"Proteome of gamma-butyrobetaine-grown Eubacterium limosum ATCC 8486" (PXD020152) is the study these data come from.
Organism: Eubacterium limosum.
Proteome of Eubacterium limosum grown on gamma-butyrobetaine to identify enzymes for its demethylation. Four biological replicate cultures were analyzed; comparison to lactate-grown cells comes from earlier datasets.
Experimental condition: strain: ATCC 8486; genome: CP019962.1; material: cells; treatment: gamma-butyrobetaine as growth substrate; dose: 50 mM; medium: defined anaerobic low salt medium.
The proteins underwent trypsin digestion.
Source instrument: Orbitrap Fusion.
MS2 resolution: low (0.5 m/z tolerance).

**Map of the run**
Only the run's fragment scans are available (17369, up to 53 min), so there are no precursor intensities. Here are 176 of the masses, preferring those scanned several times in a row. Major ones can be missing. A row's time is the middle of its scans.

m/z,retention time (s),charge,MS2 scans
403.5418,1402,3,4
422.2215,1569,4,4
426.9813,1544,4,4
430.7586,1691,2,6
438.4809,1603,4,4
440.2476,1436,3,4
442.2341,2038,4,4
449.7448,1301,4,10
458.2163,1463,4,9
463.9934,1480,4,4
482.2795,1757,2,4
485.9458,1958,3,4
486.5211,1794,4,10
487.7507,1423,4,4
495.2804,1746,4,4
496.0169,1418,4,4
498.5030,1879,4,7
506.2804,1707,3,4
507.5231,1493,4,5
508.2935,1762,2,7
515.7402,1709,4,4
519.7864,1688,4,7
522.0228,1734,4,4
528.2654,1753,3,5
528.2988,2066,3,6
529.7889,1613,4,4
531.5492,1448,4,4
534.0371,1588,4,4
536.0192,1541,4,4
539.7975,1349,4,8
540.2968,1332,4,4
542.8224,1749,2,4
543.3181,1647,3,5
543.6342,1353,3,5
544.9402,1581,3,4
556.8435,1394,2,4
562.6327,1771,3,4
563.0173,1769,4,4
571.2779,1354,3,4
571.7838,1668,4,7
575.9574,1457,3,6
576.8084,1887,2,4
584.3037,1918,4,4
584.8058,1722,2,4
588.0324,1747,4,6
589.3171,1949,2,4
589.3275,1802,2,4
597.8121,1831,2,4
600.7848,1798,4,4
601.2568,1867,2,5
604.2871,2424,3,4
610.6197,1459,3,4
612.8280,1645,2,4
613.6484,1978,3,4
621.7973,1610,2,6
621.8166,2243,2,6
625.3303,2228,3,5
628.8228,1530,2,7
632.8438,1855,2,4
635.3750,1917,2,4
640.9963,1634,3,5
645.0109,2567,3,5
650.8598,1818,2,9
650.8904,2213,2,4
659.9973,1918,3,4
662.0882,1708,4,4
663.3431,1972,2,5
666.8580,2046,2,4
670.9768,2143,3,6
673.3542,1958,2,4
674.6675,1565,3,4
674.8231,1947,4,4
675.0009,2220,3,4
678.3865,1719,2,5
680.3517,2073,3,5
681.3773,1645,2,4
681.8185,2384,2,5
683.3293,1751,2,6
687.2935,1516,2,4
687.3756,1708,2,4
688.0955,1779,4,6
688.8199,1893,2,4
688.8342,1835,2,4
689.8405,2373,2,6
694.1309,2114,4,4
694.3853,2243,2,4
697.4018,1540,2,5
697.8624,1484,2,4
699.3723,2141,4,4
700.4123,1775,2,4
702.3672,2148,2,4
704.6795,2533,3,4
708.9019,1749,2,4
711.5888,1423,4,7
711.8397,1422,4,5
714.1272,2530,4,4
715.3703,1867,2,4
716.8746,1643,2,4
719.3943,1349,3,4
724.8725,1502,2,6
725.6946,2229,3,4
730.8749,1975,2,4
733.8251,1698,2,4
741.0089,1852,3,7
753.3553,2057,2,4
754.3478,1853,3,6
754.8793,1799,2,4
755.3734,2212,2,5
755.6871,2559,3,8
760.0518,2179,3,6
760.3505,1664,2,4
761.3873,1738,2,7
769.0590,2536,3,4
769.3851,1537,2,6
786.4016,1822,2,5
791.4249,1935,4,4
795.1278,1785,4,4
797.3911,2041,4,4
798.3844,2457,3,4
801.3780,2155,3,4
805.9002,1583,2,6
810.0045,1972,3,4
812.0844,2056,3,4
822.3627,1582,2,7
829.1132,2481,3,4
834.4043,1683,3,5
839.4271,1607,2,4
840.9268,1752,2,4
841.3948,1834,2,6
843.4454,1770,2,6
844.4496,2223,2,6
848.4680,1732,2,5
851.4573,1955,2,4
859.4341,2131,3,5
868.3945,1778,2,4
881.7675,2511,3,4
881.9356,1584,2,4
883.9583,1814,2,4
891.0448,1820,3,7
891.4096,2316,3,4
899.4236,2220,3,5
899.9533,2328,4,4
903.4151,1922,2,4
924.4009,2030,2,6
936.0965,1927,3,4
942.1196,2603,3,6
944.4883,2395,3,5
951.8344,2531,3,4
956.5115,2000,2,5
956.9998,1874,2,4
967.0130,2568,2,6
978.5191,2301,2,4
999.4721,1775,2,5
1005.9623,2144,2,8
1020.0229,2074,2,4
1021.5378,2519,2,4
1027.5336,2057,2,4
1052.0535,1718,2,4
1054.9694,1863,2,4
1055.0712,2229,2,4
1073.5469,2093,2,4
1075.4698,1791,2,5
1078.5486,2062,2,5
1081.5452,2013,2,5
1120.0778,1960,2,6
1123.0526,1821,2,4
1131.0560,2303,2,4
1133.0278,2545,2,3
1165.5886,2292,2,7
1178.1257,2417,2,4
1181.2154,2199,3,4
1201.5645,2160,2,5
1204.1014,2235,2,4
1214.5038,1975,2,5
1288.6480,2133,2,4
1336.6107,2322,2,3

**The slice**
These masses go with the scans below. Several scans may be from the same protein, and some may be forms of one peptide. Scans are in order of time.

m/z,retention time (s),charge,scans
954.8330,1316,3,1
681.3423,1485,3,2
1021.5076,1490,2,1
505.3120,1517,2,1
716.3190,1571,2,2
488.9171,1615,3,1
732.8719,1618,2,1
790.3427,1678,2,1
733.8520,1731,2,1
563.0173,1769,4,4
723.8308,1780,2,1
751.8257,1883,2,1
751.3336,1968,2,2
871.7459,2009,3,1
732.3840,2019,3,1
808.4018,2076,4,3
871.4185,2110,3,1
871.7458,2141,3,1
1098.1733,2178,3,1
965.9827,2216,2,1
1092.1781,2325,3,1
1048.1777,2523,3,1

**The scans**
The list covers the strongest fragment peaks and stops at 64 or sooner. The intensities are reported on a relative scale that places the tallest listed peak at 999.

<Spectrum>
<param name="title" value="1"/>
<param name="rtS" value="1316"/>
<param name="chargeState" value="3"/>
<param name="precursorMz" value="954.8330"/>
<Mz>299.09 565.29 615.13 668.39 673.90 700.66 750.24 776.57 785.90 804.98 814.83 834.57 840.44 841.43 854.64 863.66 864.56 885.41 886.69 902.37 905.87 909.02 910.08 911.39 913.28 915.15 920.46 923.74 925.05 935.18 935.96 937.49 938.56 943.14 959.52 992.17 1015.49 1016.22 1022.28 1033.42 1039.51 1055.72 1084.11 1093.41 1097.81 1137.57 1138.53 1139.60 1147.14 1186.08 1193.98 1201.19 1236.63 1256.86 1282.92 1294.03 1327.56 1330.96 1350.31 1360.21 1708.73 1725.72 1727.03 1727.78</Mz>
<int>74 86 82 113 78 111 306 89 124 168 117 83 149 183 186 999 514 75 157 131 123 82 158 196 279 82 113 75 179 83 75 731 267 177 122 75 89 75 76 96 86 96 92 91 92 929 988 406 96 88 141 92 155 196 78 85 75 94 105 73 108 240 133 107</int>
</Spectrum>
Marked peaks:
y6: 668.39
y9: 911.39
y11: 1137.57
y12: 1236.63
b13^2: 700.66
b14^2: 750.24
b16: 1725.72
b16^2: 863.66
b21^2: 1097.81
b24^2: 1256.86
y10-H2O: 1022.28
y13-H2O^2: 673.90
b15-H2O^2: 804.98
b16-H2O^2: 854.64
b20-H2O^2: 1039.51
Candidate: ELGVTLDEVETNVVQVPESGVFGIFGK
Confidence in the match: tentative

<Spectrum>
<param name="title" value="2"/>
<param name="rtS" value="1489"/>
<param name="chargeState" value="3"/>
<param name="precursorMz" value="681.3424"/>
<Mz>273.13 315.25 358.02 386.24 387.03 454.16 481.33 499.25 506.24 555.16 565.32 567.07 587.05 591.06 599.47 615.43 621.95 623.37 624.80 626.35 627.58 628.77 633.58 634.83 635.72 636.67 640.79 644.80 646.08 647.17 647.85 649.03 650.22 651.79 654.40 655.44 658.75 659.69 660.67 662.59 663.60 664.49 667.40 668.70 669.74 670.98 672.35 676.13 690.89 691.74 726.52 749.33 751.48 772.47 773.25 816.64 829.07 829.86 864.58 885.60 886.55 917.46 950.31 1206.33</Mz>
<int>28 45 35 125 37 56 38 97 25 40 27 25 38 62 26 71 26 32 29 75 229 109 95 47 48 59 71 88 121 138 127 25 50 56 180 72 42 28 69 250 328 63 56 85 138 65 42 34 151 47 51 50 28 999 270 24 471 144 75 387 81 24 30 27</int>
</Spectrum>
Marked peaks:
y3: 315.25
y12^2: 647.17
y13^2: 690.89
y14^2: 772.47
y15^2: 829.07
y16^2: 885.60
y17^3: 633.58
b3: 273.13
b4: 386.24
b5: 499.25
b7: 749.33
b14^2: 726.52
b16^2: 864.58
y6-H2O: 672.35
b5-H2O: 481.33
y18^3 or b6: 662.59
Candidate: GSQLIYSGQSHGHVFEPAK
Confidence in the match: fairly confident

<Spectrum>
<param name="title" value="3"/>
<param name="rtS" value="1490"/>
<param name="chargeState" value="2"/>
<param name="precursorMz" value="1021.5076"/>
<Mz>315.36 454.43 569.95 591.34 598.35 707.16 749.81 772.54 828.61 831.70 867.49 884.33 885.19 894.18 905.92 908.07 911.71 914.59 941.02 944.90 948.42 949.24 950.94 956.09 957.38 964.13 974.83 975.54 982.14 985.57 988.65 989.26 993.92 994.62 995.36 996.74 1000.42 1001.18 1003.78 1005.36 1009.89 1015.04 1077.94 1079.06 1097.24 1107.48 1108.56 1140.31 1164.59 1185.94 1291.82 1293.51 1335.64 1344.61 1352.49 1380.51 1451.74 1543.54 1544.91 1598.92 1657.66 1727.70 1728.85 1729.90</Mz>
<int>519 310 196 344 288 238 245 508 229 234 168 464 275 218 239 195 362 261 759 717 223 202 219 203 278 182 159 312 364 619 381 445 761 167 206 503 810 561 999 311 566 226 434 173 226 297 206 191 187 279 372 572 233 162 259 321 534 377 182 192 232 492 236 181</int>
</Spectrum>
Marked peaks:
y3: 315.36
y5: 591.34
y8: 884.33
y12: 1293.51
y13: 1380.51
y14: 1543.54
y14^2: 772.54
b13: 1352.49
b14: 1451.74
b16: 1727.70
b18^2: 948.42
b11-H2O: 1140.31
b13-NH3: 1335.64
y8 13C: 885.19
b16 13C: 1728.85
Candidate: GSQLIYSGQSHGHVFEPAK
Confidence in the match: confident

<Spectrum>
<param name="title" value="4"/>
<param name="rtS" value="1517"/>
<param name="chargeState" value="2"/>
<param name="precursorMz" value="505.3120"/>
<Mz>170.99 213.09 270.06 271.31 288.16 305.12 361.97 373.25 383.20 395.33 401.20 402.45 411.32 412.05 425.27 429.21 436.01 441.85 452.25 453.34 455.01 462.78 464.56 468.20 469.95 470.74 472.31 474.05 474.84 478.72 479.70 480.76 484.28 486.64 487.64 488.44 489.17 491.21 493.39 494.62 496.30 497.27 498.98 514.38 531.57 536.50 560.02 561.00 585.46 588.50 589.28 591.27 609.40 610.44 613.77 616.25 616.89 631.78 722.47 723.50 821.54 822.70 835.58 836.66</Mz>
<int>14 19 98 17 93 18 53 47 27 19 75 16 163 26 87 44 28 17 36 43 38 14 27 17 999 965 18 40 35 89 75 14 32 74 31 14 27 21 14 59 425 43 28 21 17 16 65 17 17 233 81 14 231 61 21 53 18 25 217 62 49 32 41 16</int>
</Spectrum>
Marked peaks:
y3: 425.27
y5: 609.40
y7: 821.54
y7^2: 411.32
b4: 401.20
b5: 514.38
b8: 835.58
b3-H2O: 270.06
b4-H2O: 383.20
a4: 373.25
y2 or b3: 288.16
y6 or b7: 722.47
y5 13C: 610.44
y7 13C: 822.70
b8 13C: 836.66
Candidate: TSVLIAHIR
Confidence in the match: confident

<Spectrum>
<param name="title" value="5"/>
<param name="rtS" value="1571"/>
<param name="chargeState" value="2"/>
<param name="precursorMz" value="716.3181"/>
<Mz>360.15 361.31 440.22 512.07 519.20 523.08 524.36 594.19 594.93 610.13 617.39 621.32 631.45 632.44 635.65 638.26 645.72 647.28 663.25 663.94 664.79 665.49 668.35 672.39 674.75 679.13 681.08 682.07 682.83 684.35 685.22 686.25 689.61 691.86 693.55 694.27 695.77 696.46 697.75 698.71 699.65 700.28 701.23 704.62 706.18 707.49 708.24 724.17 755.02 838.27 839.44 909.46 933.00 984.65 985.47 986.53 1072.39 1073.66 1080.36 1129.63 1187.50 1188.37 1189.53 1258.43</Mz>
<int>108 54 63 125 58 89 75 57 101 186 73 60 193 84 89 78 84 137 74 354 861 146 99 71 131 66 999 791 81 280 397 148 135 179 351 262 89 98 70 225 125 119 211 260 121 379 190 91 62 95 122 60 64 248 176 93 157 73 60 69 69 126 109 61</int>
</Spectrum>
Marked peaks:
y4: 523.08
y5: 610.13
y6: 724.17
y7: 838.27
y10: 1187.50
b5: 594.19
b6: 708.24
b8: 909.46
y3 or b3: 360.15
y9 or b9: 1072.39
parent-H2O^2: 707.49
Candidate: MIDSFNNSYGQR
Confidence in the match: fairly confident

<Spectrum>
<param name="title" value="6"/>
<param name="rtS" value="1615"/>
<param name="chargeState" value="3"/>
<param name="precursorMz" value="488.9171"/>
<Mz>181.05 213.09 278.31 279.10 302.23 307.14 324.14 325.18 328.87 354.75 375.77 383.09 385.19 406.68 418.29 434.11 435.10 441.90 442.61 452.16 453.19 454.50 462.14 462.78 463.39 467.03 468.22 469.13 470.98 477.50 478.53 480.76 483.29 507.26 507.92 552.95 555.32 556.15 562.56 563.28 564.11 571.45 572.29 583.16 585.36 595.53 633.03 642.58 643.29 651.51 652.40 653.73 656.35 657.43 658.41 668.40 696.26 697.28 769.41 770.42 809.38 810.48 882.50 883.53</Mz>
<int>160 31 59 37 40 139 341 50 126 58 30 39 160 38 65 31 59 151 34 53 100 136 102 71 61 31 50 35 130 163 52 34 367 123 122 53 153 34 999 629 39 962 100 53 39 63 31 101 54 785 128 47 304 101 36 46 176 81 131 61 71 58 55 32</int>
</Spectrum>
Marked peaks:
y3^2: 181.05
y4: 418.29
y5: 555.32
y6: 656.35
y6^2: 328.87
y7: 769.41
y7^2: 385.19
y8: 882.50
y8^2: 441.90
y9^2: 507.26
y10^2: 571.45
y11^2: 651.51
b2: 324.14
b3: 452.16
b4: 583.16
b5: 696.26
b6: 809.38
b3-H2O: 434.11
b3-NH3: 435.10
parent-H2O^3: 483.29
y5 13C: 556.15
y6 13C: 657.43
b5 13C: 697.28
y7 13C: 770.42
y8 13C: 883.53
Candidate: YC(cam)QMLITHGLTK
Confidence in the match: confident

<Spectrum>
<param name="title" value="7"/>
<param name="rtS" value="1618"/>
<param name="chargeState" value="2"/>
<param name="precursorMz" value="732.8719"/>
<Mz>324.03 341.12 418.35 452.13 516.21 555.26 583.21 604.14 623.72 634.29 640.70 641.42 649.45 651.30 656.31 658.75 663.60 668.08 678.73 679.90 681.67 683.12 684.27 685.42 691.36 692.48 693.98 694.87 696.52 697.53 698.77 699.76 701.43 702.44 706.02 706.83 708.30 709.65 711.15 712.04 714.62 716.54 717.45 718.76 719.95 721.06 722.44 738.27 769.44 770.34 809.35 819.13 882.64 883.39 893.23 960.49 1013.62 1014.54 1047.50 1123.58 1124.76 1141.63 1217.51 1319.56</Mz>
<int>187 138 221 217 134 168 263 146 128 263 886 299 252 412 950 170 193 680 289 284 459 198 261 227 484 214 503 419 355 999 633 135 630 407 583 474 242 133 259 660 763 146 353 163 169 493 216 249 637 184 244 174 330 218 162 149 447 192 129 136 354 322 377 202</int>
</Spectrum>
Same neutral mass as scan 6, in a different charge state and at about the same time. The peaks in common include that scan's b5, b6, y4, y5, y6, y7, y8 and y11^2.
Marked peaks:
y4: 418.35
y5: 555.26
y6: 656.31
y7: 769.44
y8: 882.64
y9: 1013.62
y10: 1141.63
y11^2: 651.30
b2: 324.03
b3: 452.13
b4: 583.21
b5: 696.52
b6: 809.35
b8: 1047.50
b10: 1217.51
y10-H2O: 1123.58
y7 13C: 770.34
y9 13C: 1014.54
Candidate: YC(cam)QMLITHGLTK
Confidence in the match: confident

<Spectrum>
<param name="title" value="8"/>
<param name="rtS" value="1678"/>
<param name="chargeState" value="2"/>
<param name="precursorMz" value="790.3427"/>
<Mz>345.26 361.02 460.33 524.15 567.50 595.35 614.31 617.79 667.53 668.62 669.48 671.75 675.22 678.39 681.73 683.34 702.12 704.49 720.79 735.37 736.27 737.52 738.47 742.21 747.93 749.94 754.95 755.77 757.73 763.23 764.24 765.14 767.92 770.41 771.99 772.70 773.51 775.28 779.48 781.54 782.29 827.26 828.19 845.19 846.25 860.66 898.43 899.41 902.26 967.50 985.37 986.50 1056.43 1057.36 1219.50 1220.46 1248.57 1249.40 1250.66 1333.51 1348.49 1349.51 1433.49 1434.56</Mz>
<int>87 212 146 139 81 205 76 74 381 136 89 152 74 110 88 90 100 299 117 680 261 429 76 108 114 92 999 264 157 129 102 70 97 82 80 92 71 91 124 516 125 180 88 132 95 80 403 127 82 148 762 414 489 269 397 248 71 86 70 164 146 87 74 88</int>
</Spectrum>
Marked peaks:
y4: 460.33
y6: 678.39
y7: 735.37
y8: 898.43
y9: 985.37
y10: 1056.43
y11: 1219.50
y12: 1348.49
y12^2: 675.22
b3: 361.02
b4: 524.15
b7: 845.19
b8: 902.26
b11: 1249.40
b13: 1433.49
b7-H2O: 827.26
parent-H2O^2: 781.54
y7 13C: 736.27
b7-H2O 13C: 828.19
y8 13C: 899.41
y9 13C: 986.50
y10 13C: 1057.36
y11 13C: 1220.46
y12 13C: 1349.51
Candidate: C(cam)AEYASYGSMELAK
Confidence in the match: confident

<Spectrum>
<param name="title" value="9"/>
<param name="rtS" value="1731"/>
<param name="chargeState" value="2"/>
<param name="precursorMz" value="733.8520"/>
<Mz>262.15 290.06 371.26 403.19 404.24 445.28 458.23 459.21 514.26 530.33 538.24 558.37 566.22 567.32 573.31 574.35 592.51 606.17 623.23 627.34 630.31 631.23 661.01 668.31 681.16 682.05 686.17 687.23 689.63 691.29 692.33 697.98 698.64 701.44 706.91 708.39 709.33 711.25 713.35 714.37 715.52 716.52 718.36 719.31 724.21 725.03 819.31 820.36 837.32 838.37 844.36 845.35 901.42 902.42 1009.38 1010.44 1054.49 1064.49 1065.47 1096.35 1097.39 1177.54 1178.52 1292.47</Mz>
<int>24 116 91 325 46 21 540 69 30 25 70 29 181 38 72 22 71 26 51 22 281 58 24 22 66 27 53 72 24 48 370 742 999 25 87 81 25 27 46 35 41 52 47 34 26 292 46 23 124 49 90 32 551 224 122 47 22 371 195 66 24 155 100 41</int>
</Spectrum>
Marked peaks:
y3: 371.26
y4: 458.23
y5: 573.31
y6: 630.31
y8: 844.36
y9: 901.42
y10: 1064.49
y11: 1177.54
b2: 290.06
b3: 403.19
b4: 566.22
b5: 623.23
b7: 837.32
b9: 1009.38
b10: 1096.35
b12: 1292.47
y7-H2O: 713.35
b6-H2O: 718.36
b7-H2O: 819.31
a2: 262.15
a4: 538.24
a6: 708.39
parent-H2O^2: 725.03
b3 13C: 404.24
y4 13C: 459.21
b4 13C: 567.32
y5 13C: 574.35
y6 13C: 631.23
b7-H2O 13C: 820.36
b7 13C: 838.37
y8 13C: 845.35
y9 13C: 902.42
b9 13C: 1010.44
y10 13C: 1065.47
b10 13C: 1097.39
y11 13C: 1178.52
Candidate: C(cam)ELYGITGDSPVR
Confidence in the match: confident

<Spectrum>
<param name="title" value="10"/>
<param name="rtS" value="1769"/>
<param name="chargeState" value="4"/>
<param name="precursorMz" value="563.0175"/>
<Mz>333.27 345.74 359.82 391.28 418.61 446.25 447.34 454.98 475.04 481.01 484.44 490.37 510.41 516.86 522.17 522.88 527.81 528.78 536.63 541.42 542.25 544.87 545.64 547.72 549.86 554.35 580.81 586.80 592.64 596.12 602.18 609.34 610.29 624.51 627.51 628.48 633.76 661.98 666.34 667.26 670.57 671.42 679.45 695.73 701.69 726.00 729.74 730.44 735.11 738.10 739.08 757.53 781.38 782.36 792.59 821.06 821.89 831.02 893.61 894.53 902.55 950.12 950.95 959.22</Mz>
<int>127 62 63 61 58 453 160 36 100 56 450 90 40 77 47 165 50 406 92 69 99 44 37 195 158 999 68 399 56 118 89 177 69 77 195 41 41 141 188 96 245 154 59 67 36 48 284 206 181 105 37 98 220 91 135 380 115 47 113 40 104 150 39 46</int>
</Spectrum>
Marked peaks:
y2: 333.27
y3: 446.25
y4: 609.34
y5: 666.34
y6: 781.38
y6^2: 391.28
b11^2: 627.51
b13^2: 735.11
b14^2: 792.59
b14^3: 528.78
b15^2: 821.06
b16^2: 902.55
b16^3: 602.18
y13-H2O^2: 757.53
b12-H2O^2: 661.98
b16-H2O^2: 893.61
b17-H2O^2: 950.12
y3 13C: 447.34
y4 13C: 610.29
y5 13C: 667.26
y6 13C: 782.36
Candidate: SSHVC(cam)FSTHPLSQDGYLWK
Confidence in the match: confident

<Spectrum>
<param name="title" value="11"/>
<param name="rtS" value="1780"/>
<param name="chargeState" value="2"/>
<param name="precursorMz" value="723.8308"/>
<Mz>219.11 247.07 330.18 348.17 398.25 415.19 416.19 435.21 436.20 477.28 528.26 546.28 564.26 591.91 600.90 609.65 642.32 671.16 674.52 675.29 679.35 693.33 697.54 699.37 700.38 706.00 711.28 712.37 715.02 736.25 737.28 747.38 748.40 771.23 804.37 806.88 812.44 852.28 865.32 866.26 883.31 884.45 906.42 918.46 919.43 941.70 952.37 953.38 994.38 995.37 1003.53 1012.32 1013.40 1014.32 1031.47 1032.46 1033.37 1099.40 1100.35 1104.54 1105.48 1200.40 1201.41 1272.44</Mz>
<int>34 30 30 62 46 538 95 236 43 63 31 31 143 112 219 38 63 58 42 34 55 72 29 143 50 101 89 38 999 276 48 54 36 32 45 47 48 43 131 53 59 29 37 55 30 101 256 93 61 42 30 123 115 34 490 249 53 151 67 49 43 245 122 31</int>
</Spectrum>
Marked peaks:
y3: 435.21
y5: 679.35
y6: 736.25
y7: 865.32
y8: 952.37
y9: 1099.40
y10: 1200.40
y10^2: 600.90
b2: 247.07
b3: 348.17
b6: 711.28
b8: 883.31
b9: 1012.32
b11: 1272.44
y4-H2O: 546.28
y10-H2O^2: 591.91
b3-H2O: 330.18
b4-H2O: 477.28
b6-H2O: 693.33
b9-H2O: 994.38
a2: 219.11
y4 or b5-H2O: 564.26
parent-H2O^2: 715.02
y3 13C: 436.20
b6 13C: 712.37
y6 13C: 737.28
y7 13C: 866.26
b8 13C: 884.45
y8 13C: 953.38
b9-H2O 13C: 995.37
y9 13C: 1100.35
y10 13C: 1201.41
Candidate: VFTFSEGDEPYR
Confidence in the match: confident

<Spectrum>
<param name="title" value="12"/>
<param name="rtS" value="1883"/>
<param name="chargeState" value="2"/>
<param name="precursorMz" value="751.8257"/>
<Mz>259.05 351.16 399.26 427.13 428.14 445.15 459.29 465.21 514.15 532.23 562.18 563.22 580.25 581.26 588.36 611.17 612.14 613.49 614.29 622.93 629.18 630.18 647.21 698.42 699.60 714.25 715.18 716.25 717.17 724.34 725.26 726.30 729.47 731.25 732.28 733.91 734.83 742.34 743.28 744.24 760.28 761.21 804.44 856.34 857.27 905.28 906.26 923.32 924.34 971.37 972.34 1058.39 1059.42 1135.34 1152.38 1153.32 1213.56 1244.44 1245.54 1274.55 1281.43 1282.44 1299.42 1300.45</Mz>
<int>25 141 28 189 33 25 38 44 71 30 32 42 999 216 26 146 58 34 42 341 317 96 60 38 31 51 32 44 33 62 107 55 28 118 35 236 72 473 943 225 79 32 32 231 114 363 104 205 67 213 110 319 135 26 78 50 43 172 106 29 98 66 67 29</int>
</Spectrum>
Marked peaks:
y3: 351.16
y4: 465.21
y5: 580.25
y6: 743.28
y7: 856.34
y8: 971.37
y9: 1058.39
y10: 1244.44
y10^2: 622.93
b2: 259.05
b3: 445.15
b4: 532.23
b5: 647.21
b6: 760.28
b7: 923.32
b9: 1152.38
b10: 1299.42
y5-H2O: 562.18
y5-NH3: 563.22
y6-H2O: 725.26
b3-H2O: 427.13
b4-H2O: 514.15
b5-H2O: 629.18
b7-H2O: 905.28
b9-NH3: 1135.34
b10-H2O: 1281.43
b3-H2O 13C: 428.14
y5 13C: 581.26
b5-H2O 13C: 630.18
y6 13C: 744.24
b6 13C: 761.21
y7 13C: 857.27
b7-H2O 13C: 906.26
b7 13C: 924.34
y8 13C: 972.34
y9 13C: 1059.42
b9 13C: 1153.32
y10 13C: 1245.54
b10 13C: 1300.45
Candidate: EEWSDLYN(deam)NFGK
Confidence in the match: leaning
Other possibilities: EEWSDLYNN(deam)FGK - doubtful

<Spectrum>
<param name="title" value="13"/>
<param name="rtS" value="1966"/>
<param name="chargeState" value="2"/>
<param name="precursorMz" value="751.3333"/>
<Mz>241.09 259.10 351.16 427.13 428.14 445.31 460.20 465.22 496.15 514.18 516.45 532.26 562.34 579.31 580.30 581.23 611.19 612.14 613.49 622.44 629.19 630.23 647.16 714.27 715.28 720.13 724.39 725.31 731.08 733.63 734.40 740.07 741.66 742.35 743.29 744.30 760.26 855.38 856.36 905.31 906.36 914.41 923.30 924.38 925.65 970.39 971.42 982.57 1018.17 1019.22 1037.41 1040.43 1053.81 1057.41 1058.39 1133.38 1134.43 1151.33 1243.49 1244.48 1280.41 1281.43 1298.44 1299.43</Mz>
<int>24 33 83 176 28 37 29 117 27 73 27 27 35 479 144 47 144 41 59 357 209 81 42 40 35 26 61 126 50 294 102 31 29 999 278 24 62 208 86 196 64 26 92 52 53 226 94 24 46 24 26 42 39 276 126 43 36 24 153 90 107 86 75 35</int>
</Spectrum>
Marked peaks:
y3: 351.16
y4: 465.22
y5: 579.31
y7: 855.38
y8: 970.39
y9: 1057.41
y10: 1243.49
y10^2: 622.44
b2: 259.10
b4: 532.26
b5: 647.16
b6: 760.26
b7: 923.30
b8: 1037.41
b9: 1151.33
b10: 1298.44
y6-H2O: 724.39
y6-NH3: 725.31
y9-NH3: 1040.43
b2-H2O: 241.09
b3-H2O: 427.13
b4-H2O: 514.18
b5-H2O: 629.19
b7-H2O: 905.31
b9-H2O: 1133.38
b10-H2O: 1280.41
y5 13C: 580.30
b5-H2O 13C: 630.23
y7 13C: 856.36
b7-H2O 13C: 906.36
b7 13C: 924.38
y8 13C: 971.42
y9 13C: 1058.39
y10 13C: 1244.48
b10 13C: 1299.43
Candidate: EEWSDLYNNFGK
Confidence in the match: confident

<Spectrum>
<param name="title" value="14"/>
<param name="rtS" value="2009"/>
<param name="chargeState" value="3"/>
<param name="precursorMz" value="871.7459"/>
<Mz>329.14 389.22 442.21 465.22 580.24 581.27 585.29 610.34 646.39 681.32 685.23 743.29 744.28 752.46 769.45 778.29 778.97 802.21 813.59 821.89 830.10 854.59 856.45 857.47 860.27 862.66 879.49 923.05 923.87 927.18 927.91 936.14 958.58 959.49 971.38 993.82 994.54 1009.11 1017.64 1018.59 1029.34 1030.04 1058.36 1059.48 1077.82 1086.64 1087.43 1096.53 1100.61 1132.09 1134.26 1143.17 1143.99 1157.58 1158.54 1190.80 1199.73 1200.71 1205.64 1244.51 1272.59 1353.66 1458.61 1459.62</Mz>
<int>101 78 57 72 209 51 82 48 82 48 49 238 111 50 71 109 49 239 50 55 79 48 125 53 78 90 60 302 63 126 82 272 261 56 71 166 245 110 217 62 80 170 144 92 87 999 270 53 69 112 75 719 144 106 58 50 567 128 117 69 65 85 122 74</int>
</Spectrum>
Marked peaks:
y4: 465.22
y5: 580.24
y6: 743.29
y7: 856.45
y8: 971.38
y9: 1058.36
y10: 1244.51
y13^2: 830.10
y15^2: 923.05
y16^2: 958.58
y17^2: 993.82
y18^2: 1029.34
y19^2: 1086.64
y20^2: 1143.17
y21^2: 1199.73
b3: 329.14
b4: 442.21
b8: 769.45
b13^2: 685.23
b14^2: 778.29
b15^2: 821.89
b16^2: 879.49
b17^2: 936.14
b18^2: 1017.64
b20^2: 1132.09
b21^2: 1205.64
b6-NH3: 610.34
b7-NH3: 681.32
b17-H2O^2: 927.18
y5 13C: 581.27
y6 13C: 744.28
y7 13C: 857.47
y9 13C: 1059.48
Candidate: TNLINAAAGEREEWSDLYN(deam)NFGK
Confidence in the match: leaning
Other possibilities: TNLINAAAGEREEWSDLYNN(deam)FGK - doubtful

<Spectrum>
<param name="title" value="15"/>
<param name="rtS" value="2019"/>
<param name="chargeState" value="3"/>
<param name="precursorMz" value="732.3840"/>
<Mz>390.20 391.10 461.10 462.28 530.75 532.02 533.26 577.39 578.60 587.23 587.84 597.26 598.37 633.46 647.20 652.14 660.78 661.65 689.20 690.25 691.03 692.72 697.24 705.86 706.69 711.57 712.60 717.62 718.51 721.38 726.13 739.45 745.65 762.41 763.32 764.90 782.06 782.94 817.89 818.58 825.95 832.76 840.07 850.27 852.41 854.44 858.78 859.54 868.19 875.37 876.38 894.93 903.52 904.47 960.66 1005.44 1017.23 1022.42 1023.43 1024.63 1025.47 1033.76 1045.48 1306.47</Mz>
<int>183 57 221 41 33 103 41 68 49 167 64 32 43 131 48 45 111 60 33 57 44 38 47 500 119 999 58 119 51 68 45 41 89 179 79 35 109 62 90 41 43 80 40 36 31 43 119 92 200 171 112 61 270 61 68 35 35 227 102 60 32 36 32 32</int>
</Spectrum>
Marked peaks:
y3: 390.20
y4: 461.10
y5: 532.02
y6: 633.46
y7: 762.41
y8: 875.37
y9: 1022.42
y12^2: 689.20
y13^2: 745.65
b5: 577.39
b9^2: 530.75
b10^2: 587.23
b11^2: 660.78
b12^2: 717.62
b13^2: 782.06
b15^2: 868.19
b16^2: 903.52
y3 13C: 391.10
y4 13C: 462.28
y7 13C: 763.32
y8 13C: 876.38
y9 13C: 1023.43
Candidate: KEGYVQIQNIFLETAANEK
Confidence in the match: confident

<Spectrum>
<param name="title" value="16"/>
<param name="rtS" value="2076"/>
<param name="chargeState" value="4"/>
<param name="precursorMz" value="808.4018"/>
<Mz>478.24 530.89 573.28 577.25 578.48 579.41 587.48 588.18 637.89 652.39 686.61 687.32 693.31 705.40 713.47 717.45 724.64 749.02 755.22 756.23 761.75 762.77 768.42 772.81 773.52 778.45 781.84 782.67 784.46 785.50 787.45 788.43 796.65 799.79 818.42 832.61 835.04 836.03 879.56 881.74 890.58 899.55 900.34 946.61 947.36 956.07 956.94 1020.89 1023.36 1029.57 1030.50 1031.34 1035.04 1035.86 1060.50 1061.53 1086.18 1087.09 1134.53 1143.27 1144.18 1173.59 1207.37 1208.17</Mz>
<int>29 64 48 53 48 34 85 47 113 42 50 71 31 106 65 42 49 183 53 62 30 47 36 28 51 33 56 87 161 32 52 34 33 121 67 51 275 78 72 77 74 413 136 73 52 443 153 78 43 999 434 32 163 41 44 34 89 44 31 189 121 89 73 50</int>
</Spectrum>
Marked peaks:
y4: 588.18
y12^2: 749.02
y13^2: 784.46
y14^2: 835.04
y15^2: 899.55
y16^2: 956.07
y16^3: 637.89
y17^2: 1029.57
y18^2: 1086.18
y19^2: 1143.27
y26^3: 1035.04
b4: 478.24
b5: 577.25
b6: 705.40
b7: 818.42
b8: 946.61
b9: 1060.50
b10: 1173.59
b10^2: 587.48
b14^2: 832.61
b9 13C: 1061.53
Candidate: KEGYVQIQNIFLETAANEKEHAEMFYK
Confidence in the match: confident

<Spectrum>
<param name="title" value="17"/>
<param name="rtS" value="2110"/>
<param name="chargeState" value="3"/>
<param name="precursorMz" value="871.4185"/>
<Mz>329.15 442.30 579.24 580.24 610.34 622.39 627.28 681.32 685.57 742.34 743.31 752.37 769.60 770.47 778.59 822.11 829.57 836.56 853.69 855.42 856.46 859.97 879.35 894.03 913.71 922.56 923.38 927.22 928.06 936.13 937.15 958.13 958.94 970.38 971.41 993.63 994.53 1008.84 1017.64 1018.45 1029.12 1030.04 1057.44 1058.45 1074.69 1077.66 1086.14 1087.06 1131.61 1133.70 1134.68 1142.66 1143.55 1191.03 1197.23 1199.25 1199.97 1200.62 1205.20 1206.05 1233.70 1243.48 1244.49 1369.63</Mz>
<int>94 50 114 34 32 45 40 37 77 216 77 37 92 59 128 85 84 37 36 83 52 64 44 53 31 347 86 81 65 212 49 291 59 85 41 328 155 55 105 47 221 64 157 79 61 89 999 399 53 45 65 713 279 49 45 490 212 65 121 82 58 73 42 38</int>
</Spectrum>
Against scan 13, the neutral mass is about 1110.58 Da heavier. Recurring here: scan 13's y5, y7, y8, y9, y10 and y10^2. Moved by the same mass: that scan's b2 to 1369.63 (b13 here).
Marked peaks:
y5: 579.24
y6: 742.34
y7: 855.42
y8: 970.38
y9: 1057.44
y10: 1243.48
y10^2: 622.39
y13^2: 829.57
y14^2: 894.03
y15^2: 922.56
y16^2: 958.13
y17^2: 993.63
y18^2: 1029.12
y19^2: 1086.14
y20^2: 1142.66
y21^2: 1199.25
b3: 329.15
b4: 442.30
b6: 627.28
b13: 1369.63
b14^2: 778.59
b15^2: 822.11
b16^2: 879.35
b17^2: 936.13
b18^2: 1017.64
b19^2: 1074.69
b20^2: 1131.61
b21^2: 1205.20
b22^2: 1233.70
b6-NH3: 610.34
b7-NH3: 681.32
b8-NH3: 752.37
y5 13C: 580.24
y6 13C: 743.31
y7 13C: 856.46
y8 13C: 971.41
y9 13C: 1058.45
y10 13C: 1244.49
Candidate: TNLINAAAGEREEWSDLYNNFGK
Confidence in the match: confident

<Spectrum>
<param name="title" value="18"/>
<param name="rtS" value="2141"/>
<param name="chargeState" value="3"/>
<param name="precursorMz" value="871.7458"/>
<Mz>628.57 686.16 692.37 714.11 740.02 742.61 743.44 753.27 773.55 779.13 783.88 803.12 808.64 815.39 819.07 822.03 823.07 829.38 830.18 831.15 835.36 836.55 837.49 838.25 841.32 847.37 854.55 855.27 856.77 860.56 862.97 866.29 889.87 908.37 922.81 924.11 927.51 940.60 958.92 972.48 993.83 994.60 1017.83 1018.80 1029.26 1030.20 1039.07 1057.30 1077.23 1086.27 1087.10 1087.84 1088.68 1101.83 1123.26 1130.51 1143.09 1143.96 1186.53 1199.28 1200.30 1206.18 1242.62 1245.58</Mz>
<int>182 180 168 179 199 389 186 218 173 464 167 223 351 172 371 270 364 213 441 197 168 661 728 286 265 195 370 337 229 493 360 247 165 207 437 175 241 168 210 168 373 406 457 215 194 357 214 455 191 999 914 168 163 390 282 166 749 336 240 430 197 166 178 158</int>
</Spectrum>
Compared with scan 17, this peptide measures about 0.98 Da heavier. Shared peaks include scan 17's y7, y9, y13^2, y15^2, y17^2, y19^2, y20^2 and y21^2.
Marked peaks:
y7: 855.27
y9: 1057.30
y13^2: 829.38
y15^2: 922.81
y17^2: 993.83
y19^2: 1086.27
y20^2: 1143.09
y21^2: 1199.28
b14^2: 779.13
b18^2: 1017.83
b8-NH3: 753.27
Candidate: TNLIN(deam)AAAGEREEWSDLYNNFGK
Confidence in the match: leaning
Other possibilities: TN(deam)LINAAAGEREEWSDLYNNFGK - doubtful

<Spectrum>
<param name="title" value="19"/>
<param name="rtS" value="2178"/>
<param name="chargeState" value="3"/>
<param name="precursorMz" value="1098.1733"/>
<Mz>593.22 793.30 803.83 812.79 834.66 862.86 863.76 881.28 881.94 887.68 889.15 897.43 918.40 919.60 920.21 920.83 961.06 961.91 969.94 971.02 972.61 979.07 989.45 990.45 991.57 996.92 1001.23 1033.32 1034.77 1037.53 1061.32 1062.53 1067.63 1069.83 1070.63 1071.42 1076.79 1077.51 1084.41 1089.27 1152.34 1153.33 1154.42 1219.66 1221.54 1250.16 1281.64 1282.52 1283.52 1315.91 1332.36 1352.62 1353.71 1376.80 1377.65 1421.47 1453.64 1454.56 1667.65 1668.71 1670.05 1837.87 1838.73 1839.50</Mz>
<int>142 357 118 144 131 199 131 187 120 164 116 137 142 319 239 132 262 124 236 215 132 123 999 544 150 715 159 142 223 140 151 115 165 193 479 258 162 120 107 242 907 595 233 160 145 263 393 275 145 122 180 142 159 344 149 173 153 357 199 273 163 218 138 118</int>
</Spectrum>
Marked peaks:
y5: 593.22
y7: 793.30
y9: 989.45
y10: 1152.34
y11: 1281.64
y12: 1352.62
y13: 1453.64
y15^2: 812.79
y18^2: 1001.23
b8: 918.40
b9: 1033.32
b11: 1219.66
b13: 1421.47
b15: 1667.65
b15^2: 834.66
b16^2: 862.86
b17: 1837.87
b17^2: 919.60
b18^2: 969.94
b20^2: 1069.83
b18-H2O^2: 961.06
y9 13C: 990.45
y10 13C: 1153.33
y11 13C: 1282.52
b17 13C: 1838.73
Candidate: YIVENEGLDGEAMM(ox)VGITAEYPVSLSDDTR picked at isotope +2
Confidence in the match: tentative
Other possibilities: YIVENEGLDGEAM(ox)MVGITAEYPVSLSDDTR picked at isotope +2 - doubtful; YIVEN(deam)EGLDGEAM(ox)MVGITAEYPVSLSDDTR picked at isotope +1 - doubtful

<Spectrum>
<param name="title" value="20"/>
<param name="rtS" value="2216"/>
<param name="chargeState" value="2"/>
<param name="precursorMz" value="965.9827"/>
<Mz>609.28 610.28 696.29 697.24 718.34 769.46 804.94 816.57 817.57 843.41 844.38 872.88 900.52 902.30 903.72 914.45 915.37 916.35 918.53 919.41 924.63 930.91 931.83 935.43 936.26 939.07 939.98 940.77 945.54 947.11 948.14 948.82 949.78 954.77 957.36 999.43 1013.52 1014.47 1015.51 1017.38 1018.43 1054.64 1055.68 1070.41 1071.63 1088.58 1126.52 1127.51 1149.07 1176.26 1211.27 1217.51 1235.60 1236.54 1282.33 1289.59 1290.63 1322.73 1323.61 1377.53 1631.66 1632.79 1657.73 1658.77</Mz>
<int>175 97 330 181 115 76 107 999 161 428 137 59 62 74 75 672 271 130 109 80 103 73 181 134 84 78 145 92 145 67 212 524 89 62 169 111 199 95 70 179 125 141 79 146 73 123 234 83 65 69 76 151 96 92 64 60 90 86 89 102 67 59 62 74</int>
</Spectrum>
Marked peaks:
y5: 609.28
y6: 696.29
y7: 843.41
y8: 914.45
y9: 1013.52
y10: 1126.52
y11: 1289.59
y15: 1631.66
y15^2: 816.57
y16^2: 872.88
b9: 918.53
b10: 1017.38
b11: 1088.58
b12: 1235.60
b13: 1322.73
b16: 1657.73
b9-H2O: 900.52
b10-H2O: 999.43
y6 13C: 697.24
y7 13C: 844.38
y8 13C: 915.37
b9 13C: 919.41
y9 13C: 1014.47
b10 13C: 1018.43
y10 13C: 1127.51
b12 13C: 1236.54
b13 13C: 1323.61
y15 13C: 1632.79
b16 13C: 1658.77
Candidate: EGLPASSYLVAFSGYDVR
Confidence in the match: confident

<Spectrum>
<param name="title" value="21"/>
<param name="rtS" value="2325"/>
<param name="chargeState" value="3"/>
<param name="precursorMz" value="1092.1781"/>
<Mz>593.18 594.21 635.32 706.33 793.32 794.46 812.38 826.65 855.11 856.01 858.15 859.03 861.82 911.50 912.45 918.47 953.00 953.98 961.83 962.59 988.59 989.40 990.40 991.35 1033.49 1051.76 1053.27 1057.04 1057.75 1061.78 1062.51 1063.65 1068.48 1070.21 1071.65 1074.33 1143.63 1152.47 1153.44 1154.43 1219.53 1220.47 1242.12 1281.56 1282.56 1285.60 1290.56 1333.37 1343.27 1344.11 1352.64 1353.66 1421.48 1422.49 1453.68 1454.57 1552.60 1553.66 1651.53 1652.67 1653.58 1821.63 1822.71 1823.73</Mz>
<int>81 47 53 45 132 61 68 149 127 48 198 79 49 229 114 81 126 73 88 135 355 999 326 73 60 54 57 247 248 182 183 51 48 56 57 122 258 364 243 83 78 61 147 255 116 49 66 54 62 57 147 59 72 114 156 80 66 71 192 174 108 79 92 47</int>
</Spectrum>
Marked peaks:
y5: 593.18
y6: 706.33
y7: 793.32
y9: 989.40
y10: 1152.47
y11: 1281.56
y12: 1352.64
y13: 1453.68
y15^2: 812.38
y16^2: 861.82
b8: 918.47
b9: 1033.49
b11: 1219.53
b12: 1290.56
b13: 1421.48
b14: 1552.60
b15^2: 826.65
b16^2: 855.11
b17^2: 911.50
b18^2: 961.83
b20^2: 1061.78
b21^2: 1143.63
b18-H2O^2: 953.00
b19-H2O^2: 988.59
y7 13C: 794.46
y9 13C: 990.40
y10 13C: 1153.44
b11 13C: 1220.47
y11 13C: 1282.56
y12 13C: 1353.66
y13 13C: 1454.57
b14 13C: 1553.66
Candidate: YIVENEGLDGEAMMVGITAEYPVSLSDDTR
Confidence in the match: confident

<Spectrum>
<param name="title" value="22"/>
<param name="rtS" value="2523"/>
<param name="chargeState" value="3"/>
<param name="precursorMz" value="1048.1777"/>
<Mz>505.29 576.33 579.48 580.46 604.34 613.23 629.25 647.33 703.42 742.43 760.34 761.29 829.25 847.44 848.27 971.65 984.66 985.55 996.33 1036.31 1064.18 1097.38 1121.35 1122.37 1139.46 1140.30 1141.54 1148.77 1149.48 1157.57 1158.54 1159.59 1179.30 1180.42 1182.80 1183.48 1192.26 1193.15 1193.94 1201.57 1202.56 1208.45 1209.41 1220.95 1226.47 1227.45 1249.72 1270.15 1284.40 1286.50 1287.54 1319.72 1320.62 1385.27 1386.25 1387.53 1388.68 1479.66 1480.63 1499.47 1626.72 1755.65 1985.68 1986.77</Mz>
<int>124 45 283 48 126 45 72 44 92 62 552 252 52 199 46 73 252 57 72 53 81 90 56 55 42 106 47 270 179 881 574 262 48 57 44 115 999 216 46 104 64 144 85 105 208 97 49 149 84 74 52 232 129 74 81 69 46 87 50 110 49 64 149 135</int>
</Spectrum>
Marked peaks:
y4: 505.29
y5: 604.34
y6: 703.42
y10: 1157.57
y10^2: 579.48
y11: 1286.50
y16^2: 971.65
y20^2: 1148.77
y21^2: 1192.26
y23^2: 1284.40
b5: 576.33
b6: 647.33
b7: 760.34
b8: 847.44
b12: 1201.57
b14: 1479.66
b15: 1626.72
b16: 1755.65
b22^2: 1220.95
b23^2: 1270.15
b24^2: 1319.72
b25^2: 1385.27
b6-H2O: 629.25
b7-H2O: 742.43
b18-H2O^2: 984.66
b20-H2O^2: 1097.38
b7 13C: 761.29
b8 13C: 848.27
y10 13C: 1158.54
b12 13C: 1202.56
y11 13C: 1287.54
b14 13C: 1480.63
Candidate: EEGLFAISPSGIDYFETEPEDIVVMNLK
Confidence in the match: fairly confident

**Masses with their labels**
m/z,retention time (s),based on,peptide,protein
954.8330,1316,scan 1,ELGVTLDEVETNVVQVPESGVFGIFGK (uncertain),"khpB, if the peptide is right"
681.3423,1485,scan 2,GSQLIYSGQSHGHVFEPAK,Class II glutamine amidotransferase (A0ABT5UKW5)
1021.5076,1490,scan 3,GSQLIYSGQSHGHVFEPAK,Class II glutamine amidotransferase (A0ABT5UKW5)
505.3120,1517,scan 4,TSVLIAHIR,Class II glutamine amidotransferase (A0ABT5UKW5)
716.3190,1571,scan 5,MIDSFNNSYGQR,Fuculose phosphate aldolase (A0AAC9QRC3)
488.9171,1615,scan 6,YC(cam)QMLITHGLTK,Fuculose phosphate aldolase (A0AAC9QRC3)
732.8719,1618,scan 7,YC(cam)QMLITHGLTK,Fuculose phosphate aldolase (A0AAC9QRC3)
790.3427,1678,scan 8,C(cam)AEYASYGSMELAK,Fuculose phosphate aldolase (A0AAC9QRC3)
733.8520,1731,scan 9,C(cam)ELYGITGDSPVR,Class II glutamine amidotransferase (A0ABT5UKW5)
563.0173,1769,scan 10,SSHVC(cam)FSTHPLSQDGYLWK,Class II glutamine amidotransferase (A0ABT5UKW5)
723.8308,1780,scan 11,VFTFSEGDEPYR,khpB
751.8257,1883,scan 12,EEWSDLYN(deam)NFGK (site uncertain),Rubrerythrin family protein (A0AAC9QSX9)
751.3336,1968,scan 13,EEWSDLYNNFGK,Rubrerythrin family protein (A0AAC9QSX9)
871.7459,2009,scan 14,TNLINAAAGEREEWSDLYN(deam)NFGK (site uncertain),Rubrerythrin family protein (A0AAC9QSX9)
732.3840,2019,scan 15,KEGYVQIQNIFLETAANEK,Rubrerythrin family protein (A0AAC9QSX9)
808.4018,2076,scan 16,KEGYVQIQNIFLETAANEKEHAEMFYK,Rubrerythrin family protein (A0AAC9QSX9)
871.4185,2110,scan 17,TNLINAAAGEREEWSDLYNNFGK,Rubrerythrin family protein (A0AAC9QSX9)
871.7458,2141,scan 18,TNLIN(deam)AAAGEREEWSDLYNNFGK (uncertain),"Rubrerythrin family protein (A0AAC9QSX9), if the peptide is right"
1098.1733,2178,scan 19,YIVENEGLDGEAMM(ox)VGITAEYPVSLSDDTR picked at isotope +2 (modification uncertain),Rubrerythrin family protein (A0AAC9QSX9)
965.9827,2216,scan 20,EGLPASSYLVAFSGYDVR,Fuculose phosphate aldolase (A0AAC9QRC3)
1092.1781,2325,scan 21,YIVENEGLDGEAMMVGITAEYPVSLSDDTR,Rubrerythrin family protein (A0AAC9QSX9)
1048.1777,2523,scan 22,EEGLFAISPSGIDYFETEPEDIVVMNLK,Fuculose phosphate aldolase (A0AAC9QRC3)

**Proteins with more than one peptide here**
- Scans 2, 3, 4, 9 and 10: 4 peptides of Class II glutamine amidotransferase (PTZ04_04750, A0ABT5UKW5). These scans cover residues 2-14, 69-77, 199-217 and 229-247 of its 258 residues.
- Scans 5, 6, 7, 8, 20 and 22: 5 peptides of Fuculose phosphate aldolase (B2M23_01225, A0AAC9QRC3). These scans cover residues 13-24, 36-63, 109-140 and 203-214 of its 220 residues.
- Scans 12, 13, 14, 15, 16, 17, 19 and 21: 5 peptides of Rubrerythrin family protein (B2M23_05680, A0AAC9QSX9). These scans cover residues 36-115 of its 199 residues. Scan 18 may belong here too.